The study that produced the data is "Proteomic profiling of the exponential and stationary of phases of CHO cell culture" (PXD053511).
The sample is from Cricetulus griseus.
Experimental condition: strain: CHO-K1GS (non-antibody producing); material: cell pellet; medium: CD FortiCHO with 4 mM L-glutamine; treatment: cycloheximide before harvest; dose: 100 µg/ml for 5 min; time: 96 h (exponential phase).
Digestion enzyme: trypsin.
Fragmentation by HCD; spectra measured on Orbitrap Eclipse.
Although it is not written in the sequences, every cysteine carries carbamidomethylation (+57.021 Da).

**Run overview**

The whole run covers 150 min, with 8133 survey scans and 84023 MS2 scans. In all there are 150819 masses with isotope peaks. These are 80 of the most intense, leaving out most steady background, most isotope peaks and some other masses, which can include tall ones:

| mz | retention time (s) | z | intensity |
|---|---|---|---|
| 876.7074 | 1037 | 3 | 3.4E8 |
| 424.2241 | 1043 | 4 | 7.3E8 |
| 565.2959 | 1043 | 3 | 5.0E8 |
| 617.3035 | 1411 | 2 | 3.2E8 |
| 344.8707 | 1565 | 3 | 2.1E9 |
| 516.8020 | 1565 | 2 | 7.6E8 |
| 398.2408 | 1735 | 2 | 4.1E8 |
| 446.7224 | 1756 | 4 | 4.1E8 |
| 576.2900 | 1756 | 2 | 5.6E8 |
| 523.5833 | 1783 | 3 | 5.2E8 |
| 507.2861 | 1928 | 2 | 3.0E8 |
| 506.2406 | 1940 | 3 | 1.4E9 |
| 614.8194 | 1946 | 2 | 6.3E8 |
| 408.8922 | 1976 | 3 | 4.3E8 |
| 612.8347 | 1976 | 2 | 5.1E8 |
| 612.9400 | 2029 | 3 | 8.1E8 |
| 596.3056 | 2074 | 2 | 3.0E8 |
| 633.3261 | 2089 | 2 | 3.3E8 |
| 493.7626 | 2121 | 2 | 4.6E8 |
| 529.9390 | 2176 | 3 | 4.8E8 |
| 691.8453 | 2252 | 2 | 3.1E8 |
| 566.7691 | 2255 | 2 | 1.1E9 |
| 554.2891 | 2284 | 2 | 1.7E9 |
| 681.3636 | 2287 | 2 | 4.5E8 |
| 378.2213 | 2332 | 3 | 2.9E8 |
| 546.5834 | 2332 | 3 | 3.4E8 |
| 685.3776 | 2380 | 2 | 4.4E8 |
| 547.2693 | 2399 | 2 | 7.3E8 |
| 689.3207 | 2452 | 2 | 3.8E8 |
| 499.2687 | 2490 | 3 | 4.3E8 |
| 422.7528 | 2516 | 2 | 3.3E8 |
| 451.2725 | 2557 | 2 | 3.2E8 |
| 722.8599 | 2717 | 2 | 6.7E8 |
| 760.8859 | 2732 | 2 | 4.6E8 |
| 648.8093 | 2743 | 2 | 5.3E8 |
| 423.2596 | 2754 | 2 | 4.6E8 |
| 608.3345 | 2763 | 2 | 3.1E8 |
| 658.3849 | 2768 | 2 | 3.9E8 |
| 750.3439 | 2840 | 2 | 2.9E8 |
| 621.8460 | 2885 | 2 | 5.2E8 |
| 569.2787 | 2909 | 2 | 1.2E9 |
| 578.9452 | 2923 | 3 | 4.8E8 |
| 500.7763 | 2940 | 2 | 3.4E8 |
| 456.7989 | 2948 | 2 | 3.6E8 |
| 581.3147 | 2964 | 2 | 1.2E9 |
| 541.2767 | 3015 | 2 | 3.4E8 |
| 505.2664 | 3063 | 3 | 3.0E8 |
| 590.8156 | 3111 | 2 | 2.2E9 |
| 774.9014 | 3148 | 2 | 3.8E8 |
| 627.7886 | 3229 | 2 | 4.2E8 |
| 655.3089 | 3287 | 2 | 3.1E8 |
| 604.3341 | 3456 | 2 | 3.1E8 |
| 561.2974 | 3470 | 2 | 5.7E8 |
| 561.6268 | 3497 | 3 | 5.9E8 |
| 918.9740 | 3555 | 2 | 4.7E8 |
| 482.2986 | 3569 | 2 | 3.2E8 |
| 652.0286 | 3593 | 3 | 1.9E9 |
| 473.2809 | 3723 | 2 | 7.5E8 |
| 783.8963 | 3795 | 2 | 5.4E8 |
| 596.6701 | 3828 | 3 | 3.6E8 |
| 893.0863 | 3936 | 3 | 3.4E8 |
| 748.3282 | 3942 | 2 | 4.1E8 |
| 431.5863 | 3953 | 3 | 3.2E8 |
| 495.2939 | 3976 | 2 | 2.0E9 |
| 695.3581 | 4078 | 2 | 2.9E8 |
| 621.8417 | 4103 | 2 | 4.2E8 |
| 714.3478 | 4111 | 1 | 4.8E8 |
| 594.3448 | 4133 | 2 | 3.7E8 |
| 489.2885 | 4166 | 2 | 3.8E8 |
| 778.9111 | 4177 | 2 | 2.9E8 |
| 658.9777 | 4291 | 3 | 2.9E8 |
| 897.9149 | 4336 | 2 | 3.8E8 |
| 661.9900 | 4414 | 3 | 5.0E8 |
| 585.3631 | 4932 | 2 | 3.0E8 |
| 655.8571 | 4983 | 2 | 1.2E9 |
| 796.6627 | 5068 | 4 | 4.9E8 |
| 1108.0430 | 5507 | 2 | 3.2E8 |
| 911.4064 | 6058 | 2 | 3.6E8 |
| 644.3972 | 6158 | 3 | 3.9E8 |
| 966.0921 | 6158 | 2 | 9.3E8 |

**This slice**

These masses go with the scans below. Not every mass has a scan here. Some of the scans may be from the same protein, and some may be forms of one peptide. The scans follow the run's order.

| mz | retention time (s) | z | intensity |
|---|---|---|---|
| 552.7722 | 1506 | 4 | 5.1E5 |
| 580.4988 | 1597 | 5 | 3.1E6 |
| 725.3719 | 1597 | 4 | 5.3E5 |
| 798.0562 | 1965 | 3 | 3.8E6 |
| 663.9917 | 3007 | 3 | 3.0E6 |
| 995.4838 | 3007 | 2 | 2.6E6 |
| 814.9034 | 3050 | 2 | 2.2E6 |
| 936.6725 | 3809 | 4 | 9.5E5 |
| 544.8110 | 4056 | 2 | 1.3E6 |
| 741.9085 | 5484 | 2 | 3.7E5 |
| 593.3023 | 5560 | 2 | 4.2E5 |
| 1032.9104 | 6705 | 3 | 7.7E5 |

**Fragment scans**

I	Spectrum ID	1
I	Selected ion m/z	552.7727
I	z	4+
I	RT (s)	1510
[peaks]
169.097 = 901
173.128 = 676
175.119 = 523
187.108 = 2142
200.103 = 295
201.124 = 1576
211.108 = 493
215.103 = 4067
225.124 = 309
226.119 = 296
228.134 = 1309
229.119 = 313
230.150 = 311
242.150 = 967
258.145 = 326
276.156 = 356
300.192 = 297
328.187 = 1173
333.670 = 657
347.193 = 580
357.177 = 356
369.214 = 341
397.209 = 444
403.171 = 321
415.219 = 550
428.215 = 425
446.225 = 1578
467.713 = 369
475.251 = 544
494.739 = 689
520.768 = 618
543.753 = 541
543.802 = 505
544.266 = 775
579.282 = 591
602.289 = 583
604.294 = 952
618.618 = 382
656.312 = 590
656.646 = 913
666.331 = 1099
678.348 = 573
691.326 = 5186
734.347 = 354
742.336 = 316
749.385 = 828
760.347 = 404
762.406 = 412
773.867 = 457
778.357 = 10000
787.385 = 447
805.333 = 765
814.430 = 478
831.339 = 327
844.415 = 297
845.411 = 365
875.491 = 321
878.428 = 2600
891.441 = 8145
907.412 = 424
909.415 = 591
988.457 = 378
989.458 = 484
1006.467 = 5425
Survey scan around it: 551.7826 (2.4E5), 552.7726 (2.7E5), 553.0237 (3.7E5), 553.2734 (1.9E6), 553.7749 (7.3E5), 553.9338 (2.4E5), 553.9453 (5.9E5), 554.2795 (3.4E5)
Candidate: LQLSSDKEQNGVQDPQHER
Confidence in the match: 90%
Annotated peaks:
ion	m/z
y(1)	175.12
y(5)	666.33
y(5)^2	333.67
y(7)	909.42
y(16)^3	618.62
y(17)^3	656.31
b(2)	242.15
y(13)-H2O^2	773.87
b(2)-NH3	225.12
y(17)^3 isotope	656.65
Probably co-isolated: VDLSSEQAEK (2+, m/z 553.27): b(2) 215.10, y(2) 276.16, b(3) 328.19, y(3) 347.19, b(4) 415.22, y(4) 475.25, y(5) 604.29, y(6) 691.33, y(7) 778.36, y(8) 891.44, y(9) 1006.47

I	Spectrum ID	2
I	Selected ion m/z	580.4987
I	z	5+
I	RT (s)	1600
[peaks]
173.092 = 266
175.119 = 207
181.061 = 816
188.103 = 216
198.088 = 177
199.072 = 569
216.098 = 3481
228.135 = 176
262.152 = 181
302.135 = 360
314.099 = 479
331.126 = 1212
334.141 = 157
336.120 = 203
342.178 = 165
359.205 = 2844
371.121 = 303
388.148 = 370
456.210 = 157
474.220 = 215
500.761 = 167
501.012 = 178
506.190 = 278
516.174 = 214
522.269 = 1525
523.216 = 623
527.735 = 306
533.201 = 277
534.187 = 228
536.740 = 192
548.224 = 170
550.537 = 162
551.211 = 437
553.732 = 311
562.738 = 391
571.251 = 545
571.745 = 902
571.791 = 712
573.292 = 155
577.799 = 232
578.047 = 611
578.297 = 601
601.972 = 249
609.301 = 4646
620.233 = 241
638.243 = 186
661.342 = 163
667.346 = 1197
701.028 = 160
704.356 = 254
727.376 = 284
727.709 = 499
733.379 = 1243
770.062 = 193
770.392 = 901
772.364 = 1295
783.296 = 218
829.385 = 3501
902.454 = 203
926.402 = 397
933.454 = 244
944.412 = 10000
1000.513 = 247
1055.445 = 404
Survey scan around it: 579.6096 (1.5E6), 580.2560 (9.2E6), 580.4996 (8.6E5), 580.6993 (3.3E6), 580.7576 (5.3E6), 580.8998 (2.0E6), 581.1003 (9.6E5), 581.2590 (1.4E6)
Candidate: TASDVVQPTPVHTQGQVNDENRRPPR
Confidence in the match: 90%
Annotated peaks:
ion	m/z
y(1)	175.12
y(15)^2	902.45
y(15)^3	601.97
y(17)^2	1000.51
y(18)^3	701.03
y(19)^3	733.38
b(2)	173.09
b(5)	474.22
b(6)	573.29
b(13)^2	667.35
b(5)-H2O	456.21
Probably co-isolated: SQDGYSYPSR (2+, m/z 580.26): b(2) 216.10, y(2) 262.15, b(3) 331.13, y(3) 359.21, b(4) 388.15, y(4) 522.27, b(5) 551.21, y(5) 609.30, b(6) 638.24, y(6) 772.36, y(7) 829.39, y(8) 944.41

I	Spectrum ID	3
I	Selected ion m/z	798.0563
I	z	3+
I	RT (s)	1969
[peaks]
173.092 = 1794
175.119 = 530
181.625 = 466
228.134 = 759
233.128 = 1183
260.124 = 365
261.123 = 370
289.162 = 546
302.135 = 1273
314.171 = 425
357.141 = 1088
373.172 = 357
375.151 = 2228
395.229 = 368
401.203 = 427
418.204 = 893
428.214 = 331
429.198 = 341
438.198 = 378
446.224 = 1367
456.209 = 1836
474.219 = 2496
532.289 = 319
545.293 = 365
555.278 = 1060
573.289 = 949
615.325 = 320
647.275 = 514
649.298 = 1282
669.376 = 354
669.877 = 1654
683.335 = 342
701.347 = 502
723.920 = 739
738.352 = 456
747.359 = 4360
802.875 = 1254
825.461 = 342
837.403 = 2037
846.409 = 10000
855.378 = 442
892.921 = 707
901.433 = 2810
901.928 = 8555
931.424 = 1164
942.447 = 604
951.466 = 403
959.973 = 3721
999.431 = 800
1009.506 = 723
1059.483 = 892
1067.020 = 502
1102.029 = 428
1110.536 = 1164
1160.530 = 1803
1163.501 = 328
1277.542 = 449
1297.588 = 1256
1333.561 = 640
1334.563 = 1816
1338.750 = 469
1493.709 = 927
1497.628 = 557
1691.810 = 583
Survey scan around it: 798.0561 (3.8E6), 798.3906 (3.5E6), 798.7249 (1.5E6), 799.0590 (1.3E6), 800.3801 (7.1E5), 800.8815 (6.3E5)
Compared with scan 2, this peptide measures about 506.31 Da lighter. The peaks in common include that scan's b(2), b(5), b(6) and y(1). Moved by the same mass, divided by the ion's charge: that scan's y(15)^2 to 649.30 (y(11)^2 here), y(17)^2 to 747.36 (y(13)^2 here).
Candidate: TASDVVQPTPVHTQGQVNDENR
Confidence in the match: 99%
Annotated peaks:
ion	m/z
y(1)	175.12
y(2)	289.16
y(3)	418.20
y(5)	647.28
y(8)	931.42
y(9)	1059.48
y(10)	1160.53
y(11)	1297.59
y(11)^2	649.30
y(13)	1493.71
y(13)^2	747.36
y(15)	1691.81
y(15)^2	846.41
y(17)^2	959.97
y(18)^2	1009.51
y(19)^2	1067.02
y(20)^2	1110.54
b(2)	173.09
b(3)	260.12
b(4)	375.15
b(5)	474.22
b(6)	573.29
b(7)	701.35
y(13)-H2O^2	738.35
y(15)-H2O^2	837.40
y(16)-H2O^2	901.43
y(16)-NH3^2	901.93
y(17)-NH3^2	951.47
y(20)-NH3^2	1102.03
b(4)-H2O	357.14
b(5)-H2O	456.21
b(6)-H2O	555.28
b(7)-H2O	683.34
a(5)	446.22
a(6)	545.29
int(VQ)	228.13
int(SDV)	302.14
int(DVV)	314.17
int(ASDV)	373.17
int(PTPV)	395.23
int(SDVV)	401.20
int(PTPVH)	532.29

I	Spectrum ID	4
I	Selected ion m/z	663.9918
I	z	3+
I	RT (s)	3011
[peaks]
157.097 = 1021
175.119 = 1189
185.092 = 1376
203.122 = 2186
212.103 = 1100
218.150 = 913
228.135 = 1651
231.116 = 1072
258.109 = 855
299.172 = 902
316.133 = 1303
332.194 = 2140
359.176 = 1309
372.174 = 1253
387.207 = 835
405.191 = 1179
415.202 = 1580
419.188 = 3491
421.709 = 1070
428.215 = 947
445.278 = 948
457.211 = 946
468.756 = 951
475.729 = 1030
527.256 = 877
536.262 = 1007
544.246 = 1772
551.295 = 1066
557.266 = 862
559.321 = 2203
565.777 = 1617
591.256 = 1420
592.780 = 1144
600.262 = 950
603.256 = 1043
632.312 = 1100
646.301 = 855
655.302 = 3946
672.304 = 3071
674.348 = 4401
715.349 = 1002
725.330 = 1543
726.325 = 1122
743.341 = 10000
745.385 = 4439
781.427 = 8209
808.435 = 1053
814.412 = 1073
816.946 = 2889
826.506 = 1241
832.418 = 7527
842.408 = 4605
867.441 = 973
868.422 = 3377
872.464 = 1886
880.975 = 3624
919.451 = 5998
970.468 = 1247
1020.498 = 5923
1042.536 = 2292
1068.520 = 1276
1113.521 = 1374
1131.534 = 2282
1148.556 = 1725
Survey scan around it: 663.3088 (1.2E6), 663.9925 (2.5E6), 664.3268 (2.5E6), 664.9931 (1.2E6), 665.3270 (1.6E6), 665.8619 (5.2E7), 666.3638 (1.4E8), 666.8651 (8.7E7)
Candidate: SPMVEQAVQTSSADNLNAK
Confidence in the match: 99%
Annotated peaks:
ion	m/z
y(2)	218.15
y(3)	332.19
y(4)	445.28
y(5)	559.32
y(6)	674.35
y(7)	745.39
y(8)	832.42
y(9)	919.45
y(10)	1020.50
y(11)	1148.56
b(2)	185.09
b(3)	316.13
b(4)	415.20
b(5)	544.25
b(6)	672.30
b(7)	743.34
b(8)	842.41
b(9)	970.47
y(8)-H2O	814.41
y(11)-NH3	1131.53
y(11)-H2O^2	565.78
y(14)-NH3^2	715.35
b(7)-H2O	725.33
a(2)	157.10
a(4)	387.21
int(MV-CO)	203.12
int(VQ)	228.14
int(MV)	231.12
int(EQ)	258.11
int(QAV)	299.17
int(VEQA)	428.22
int(PMVE)	457.21

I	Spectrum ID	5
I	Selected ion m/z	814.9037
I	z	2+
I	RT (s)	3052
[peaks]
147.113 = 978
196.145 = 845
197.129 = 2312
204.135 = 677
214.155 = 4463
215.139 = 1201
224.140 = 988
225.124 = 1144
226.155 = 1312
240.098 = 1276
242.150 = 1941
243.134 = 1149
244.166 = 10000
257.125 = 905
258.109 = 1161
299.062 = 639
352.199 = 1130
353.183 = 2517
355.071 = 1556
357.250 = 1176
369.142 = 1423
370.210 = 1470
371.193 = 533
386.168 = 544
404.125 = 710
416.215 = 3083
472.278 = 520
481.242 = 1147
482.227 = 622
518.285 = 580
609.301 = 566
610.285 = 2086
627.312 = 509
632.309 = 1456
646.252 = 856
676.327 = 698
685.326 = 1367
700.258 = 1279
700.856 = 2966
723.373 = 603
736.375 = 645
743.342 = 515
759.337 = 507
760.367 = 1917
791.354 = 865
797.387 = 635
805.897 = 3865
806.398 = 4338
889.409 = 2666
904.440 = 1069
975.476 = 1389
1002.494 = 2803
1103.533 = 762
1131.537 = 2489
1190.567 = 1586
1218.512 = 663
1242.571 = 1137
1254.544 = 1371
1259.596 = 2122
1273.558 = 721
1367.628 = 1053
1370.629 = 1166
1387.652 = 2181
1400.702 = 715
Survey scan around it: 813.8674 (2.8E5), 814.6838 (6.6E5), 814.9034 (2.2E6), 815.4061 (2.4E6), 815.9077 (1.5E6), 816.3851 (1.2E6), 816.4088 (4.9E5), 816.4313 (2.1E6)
Candidate: QIQQELEQCDIPK
Confidence in the match: 99%
Annotated peaks:
ion	m/z
y(1)	147.11
y(2)	244.17
y(3)	357.25
y(4)	472.28
y(5)	632.31
y(6)	760.37
y(7)	889.41
y(8)	1002.49
y(9)	1131.54
y(10)	1259.60
y(11)	1387.65
b(2)	242.15
b(3)	370.21
b(5)	627.31
y(2)-H2O	226.16
y(6)-NH3	743.34
y(10)-NH3	1242.57
y(11)-NH3	1370.63
y(11)-H2O^2	685.33
b(2)-H2O	224.14
b(2)-NH3	225.12
b(3)-H2O	352.20
b(3)-NH3	353.18
b(4)-NH3	481.24
b(5)-H2O	609.30
b(5)-NH3	610.29
b(6)-NH3	723.37
b(10)-H2O	1254.54
b(11)-H2O	1367.63
a(2)	214.16
parent-H2O^2	805.90
int(EL-CO)	215.14
int(QE-H2O)	240.10
int(EL)	243.13
int(QQ)	257.13
int(QE)	258.11
int(QEL)	371.19
int(QQE)	386.17
int(QCD)	404.13
parent-H2O^2 isotope	806.40

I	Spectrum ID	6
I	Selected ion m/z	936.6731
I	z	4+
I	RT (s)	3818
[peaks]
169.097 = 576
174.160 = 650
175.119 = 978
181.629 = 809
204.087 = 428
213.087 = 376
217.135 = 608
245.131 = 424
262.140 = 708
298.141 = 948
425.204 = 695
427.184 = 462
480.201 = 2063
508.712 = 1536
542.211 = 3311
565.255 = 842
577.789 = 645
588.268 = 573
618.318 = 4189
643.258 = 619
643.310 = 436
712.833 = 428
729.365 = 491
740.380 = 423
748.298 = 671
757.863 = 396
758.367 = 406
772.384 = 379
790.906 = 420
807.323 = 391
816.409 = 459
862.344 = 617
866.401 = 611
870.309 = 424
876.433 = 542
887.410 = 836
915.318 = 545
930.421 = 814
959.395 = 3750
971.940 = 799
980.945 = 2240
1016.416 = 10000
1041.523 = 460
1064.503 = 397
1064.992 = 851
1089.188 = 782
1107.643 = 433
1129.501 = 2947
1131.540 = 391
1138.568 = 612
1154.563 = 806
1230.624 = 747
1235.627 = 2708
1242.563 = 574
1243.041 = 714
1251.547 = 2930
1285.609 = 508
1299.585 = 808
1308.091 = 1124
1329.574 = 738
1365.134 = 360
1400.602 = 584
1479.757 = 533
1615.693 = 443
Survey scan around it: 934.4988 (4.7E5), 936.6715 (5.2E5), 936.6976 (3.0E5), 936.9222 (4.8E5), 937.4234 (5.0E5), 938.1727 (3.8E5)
Candidate: AEKGEEKDPAVMTQSEETPAEEDLLGPNCYYDK
Confidence in the match: 99%
Annotated peaks:
ion	m/z
y(2)	262.14
y(3)	425.20
y(4)	588.27
y(5)	748.30
y(6)	862.34
y(7)	959.40
y(7)^2	480.20
y(8)	1016.42
y(8)^2	508.71
y(9)	1129.50
y(9)^2	565.26
y(13)	1615.69
b(7)	772.38
b(8)	887.41
b(11)	1154.56
b(11)^2	577.79
b(12)	1285.61
b(12)^2	643.31
b(14)^2	757.86
b(17)^2	930.42
b(18)^2	980.95
b(20)^2	1064.99
b(23)^2	1251.55
b(24)^2	1308.09
b(18)-H2O^2	971.94
b(23)-NH3^2	1243.04
b(24)-NH3^2	1299.59
int(PA)	169.10
int(DP)	213.09
int(PAE)	298.14
int(PAEE)	427.18
int(PAEED)	542.21
b(14)^2 isotope	758.37

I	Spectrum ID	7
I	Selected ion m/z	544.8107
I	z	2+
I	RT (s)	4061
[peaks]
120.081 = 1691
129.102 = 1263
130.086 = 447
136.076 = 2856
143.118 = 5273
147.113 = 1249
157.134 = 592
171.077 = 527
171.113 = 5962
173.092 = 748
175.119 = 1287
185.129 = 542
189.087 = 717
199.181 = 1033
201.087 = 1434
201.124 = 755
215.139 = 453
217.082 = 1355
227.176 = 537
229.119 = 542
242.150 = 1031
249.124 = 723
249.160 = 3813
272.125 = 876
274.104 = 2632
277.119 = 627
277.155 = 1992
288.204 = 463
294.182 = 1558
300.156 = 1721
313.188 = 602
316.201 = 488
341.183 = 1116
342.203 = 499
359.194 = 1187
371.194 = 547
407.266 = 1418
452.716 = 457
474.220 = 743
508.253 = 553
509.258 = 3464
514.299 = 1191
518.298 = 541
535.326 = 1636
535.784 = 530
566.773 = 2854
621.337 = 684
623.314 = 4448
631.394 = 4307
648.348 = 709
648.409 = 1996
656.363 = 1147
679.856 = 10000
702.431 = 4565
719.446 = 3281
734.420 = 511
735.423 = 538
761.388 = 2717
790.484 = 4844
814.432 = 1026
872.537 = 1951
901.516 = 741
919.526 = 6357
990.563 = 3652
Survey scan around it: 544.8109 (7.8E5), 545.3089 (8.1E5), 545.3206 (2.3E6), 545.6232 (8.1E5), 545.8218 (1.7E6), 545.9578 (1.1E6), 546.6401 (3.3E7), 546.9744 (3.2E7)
Candidate: TDGIAPVFIR
Confidence in the match: 99%
Annotated peaks:
ion	m/z
y(1)	175.12
y(2)	288.20
y(5)	631.39
y(5)^2	316.20
y(6)	702.43
y(8)	872.54
b(2)	217.08
b(3)	274.10
a(2)	189.09
imm. F	120.08
Probably co-isolated: VAEAALQIFK (2+, m/z 545.32): y(1) 147.11, b(2) 171.11, y(2) 294.18, b(3) 300.16, b(4) 371.19, y(3) 407.27, y(4) 535.33, y(5) 648.41, y(6) 719.45, y(7) 790.48, y(8) 919.53, y(9) 990.56

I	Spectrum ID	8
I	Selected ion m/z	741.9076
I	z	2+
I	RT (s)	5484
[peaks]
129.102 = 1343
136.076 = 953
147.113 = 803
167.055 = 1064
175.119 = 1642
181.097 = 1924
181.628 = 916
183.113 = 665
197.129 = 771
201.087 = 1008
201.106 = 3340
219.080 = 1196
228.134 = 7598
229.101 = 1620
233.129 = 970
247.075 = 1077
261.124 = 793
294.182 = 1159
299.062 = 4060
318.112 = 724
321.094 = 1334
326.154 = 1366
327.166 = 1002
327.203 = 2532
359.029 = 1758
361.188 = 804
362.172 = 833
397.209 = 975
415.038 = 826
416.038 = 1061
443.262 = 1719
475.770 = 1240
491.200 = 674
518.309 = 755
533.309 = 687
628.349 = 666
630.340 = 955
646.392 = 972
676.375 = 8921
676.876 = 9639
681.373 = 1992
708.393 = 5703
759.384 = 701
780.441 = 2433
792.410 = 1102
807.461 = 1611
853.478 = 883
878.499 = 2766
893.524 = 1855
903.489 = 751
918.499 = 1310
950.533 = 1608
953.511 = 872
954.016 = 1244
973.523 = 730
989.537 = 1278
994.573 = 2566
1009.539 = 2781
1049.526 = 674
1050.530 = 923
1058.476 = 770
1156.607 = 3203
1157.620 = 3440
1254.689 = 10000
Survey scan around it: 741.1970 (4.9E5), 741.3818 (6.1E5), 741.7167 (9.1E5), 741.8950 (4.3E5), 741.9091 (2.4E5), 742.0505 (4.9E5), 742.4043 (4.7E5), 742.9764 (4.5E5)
Candidate: INVFMAVPTIYSK
Confidence in the match: 99%
Annotated peaks:
ion	m/z
y(1)	147.11
y(3)	397.21
y(6)	708.39
y(7)	807.46
y(8)	878.50
y(9)	1009.54
y(10)	1156.61
b(2)	228.13
b(3)	327.20
b(9)	973.52
y(1)-H2O	129.10
int(NVF)	361.19
imm. Y	136.08
y(10) isotope	1157.62
Probably co-isolated: MPPYTIVYFPVR (2+, m/z 741.89): y(1) 175.12, b(2) 229.10, b(3) 326.15, y(4) 518.31, y(5) 681.37, y(6) 780.44, y(7) 893.52, y(8) 994.57, y(10) 1254.69

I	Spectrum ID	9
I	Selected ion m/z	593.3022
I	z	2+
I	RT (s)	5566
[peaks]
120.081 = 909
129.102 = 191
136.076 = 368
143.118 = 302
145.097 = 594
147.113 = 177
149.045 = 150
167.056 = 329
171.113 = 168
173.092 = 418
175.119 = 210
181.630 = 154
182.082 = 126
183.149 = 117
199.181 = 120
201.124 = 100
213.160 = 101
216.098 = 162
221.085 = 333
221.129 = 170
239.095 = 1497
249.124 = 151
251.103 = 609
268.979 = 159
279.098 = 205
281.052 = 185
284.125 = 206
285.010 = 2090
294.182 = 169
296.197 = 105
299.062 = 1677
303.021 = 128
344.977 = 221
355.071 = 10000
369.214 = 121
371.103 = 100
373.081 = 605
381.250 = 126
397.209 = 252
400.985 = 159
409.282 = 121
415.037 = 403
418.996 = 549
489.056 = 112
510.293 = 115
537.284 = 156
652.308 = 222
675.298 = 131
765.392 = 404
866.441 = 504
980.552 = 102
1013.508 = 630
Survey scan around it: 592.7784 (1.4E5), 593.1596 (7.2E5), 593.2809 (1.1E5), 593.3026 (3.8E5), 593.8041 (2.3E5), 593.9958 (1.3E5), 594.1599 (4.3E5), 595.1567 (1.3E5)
Candidate: TAFTLDGWFK
Confidence in the match: 99%
Annotated peaks:
ion	m/z
y(1)	147.11
y(2)	294.18
y(4)	537.28
y(5)	652.31
y(6)	765.39
y(7)	866.44
y(8)	1013.51
b(2)	173.09
y(1)-H2O	129.10
a(2)	145.10
imm. F	120.08

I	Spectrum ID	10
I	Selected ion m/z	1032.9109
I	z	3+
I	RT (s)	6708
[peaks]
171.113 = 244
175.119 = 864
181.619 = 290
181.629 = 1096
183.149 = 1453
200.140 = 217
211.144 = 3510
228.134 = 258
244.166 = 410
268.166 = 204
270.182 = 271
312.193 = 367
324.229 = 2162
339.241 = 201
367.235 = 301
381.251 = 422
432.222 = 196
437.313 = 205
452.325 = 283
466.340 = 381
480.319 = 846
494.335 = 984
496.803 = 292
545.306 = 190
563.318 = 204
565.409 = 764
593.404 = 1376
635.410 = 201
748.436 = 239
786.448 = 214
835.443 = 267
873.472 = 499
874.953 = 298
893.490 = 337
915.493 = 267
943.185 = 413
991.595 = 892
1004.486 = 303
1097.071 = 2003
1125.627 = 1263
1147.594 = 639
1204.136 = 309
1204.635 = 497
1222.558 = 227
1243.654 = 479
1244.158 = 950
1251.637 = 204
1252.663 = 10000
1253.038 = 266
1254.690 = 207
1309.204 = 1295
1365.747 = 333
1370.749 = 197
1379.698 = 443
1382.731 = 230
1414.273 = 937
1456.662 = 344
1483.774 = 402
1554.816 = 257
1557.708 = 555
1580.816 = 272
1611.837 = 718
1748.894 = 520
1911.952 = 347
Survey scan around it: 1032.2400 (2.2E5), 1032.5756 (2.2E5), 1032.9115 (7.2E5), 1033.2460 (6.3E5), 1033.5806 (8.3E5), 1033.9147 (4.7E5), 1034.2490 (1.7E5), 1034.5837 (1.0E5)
Candidate: LGVPLLPLTPAIYHGATEQPIEQLLQER
Confidence in the match: 99%
Annotated peaks:
ion	m/z
y(1)	175.12
y(3)	432.22
y(4)	545.31
y(6)	786.45
y(7)	915.49
y(9)	1125.63
y(9)^2	563.32
y(11)	1382.73
y(12)	1483.77
y(13)	1554.82
y(14)	1611.84
y(15)	1748.89
y(15)^2	874.95
y(16)	1911.95
y(19)^2	1097.07
y(20)^2	1147.59
y(21)^2	1204.14
y(22)^2	1252.66
y(23)^2	1309.20
y(24)^2	1365.75
y(25)^2	1414.27
y(25)^3	943.19
b(2)	171.11
b(3)	270.18
b(4)	367.24
b(5)	480.32
b(6)	593.40
y(22)-H2O^2	1243.65
y(22)-NH3^2	1244.16
a(4)	339.24
a(5)	452.33
a(6)	565.41
int(PL-CO)	183.15
int(PL)	211.14
int(PLT)	312.19
int(PLL)	324.23
int(LLPL)	437.31
int(PLLPLT)	635.41
y(21)^2 isotope	1204.64

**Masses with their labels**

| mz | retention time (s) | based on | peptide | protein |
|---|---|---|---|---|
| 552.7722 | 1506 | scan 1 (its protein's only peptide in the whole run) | LQLSSDKEQNGVQDPQHER | Pdgfc (rests on one peptide) |
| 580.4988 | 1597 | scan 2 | TASDVVQPTPVHTQGQVNDENRRPPR | Lsm14b |
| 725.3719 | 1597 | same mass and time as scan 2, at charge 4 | TASDVVQPTPVHTQGQVNDENRRPPR | Lsm14b |
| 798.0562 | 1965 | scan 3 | TASDVVQPTPVHTQGQVNDENR | Lsm14b |
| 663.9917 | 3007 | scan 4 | SPMVEQAVQTSSADNLNAK | Lsm14b |
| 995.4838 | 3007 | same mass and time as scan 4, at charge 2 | SPMVEQAVQTSSADNLNAK | Lsm14b |
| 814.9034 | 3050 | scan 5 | QIQQELEQCDIPK | RNA-binding protein NOB1 (A0A061IF32) |
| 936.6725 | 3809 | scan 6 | AEKGEEKDPAVMTQSEETPAEEDLLGPNCYYDK | Lsm14b |
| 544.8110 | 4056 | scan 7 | TDGIAPVFIR | Malonate--CoA ligase ACSF3, mitochondrial (A0A061I8S8) |
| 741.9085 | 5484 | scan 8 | INVFMAVPTIYSK | Malonate--CoA ligase ACSF3, mitochondrial (A0A061I8S8) |
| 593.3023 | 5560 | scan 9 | TAFTLDGWFK | Malonate--CoA ligase ACSF3, mitochondrial (A0A061I8S8) |
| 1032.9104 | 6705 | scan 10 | LGVPLLPLTPAIYHGATEQPIEQLLQER | Malonate--CoA ligase ACSF3, mitochondrial (A0A061I8S8) |

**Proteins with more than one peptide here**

- Scans 2, 3, 4 and 6: 4 peptides of Protein LSM14 homolog B isoform X2 (Lsm14b, A0A9J7G450). These scans cover residues 193-211, 235-260 and 321-353 of its 424 residues.
- Scans 7, 8, 9 and 10: 4 peptides of Malonate--CoA ligase ACSF3, mitochondrial (H671_3g9577, A0A061I8S8). These scans cover residues 233-242, 356-383, 480-492 and 636-645 of its 767 residues.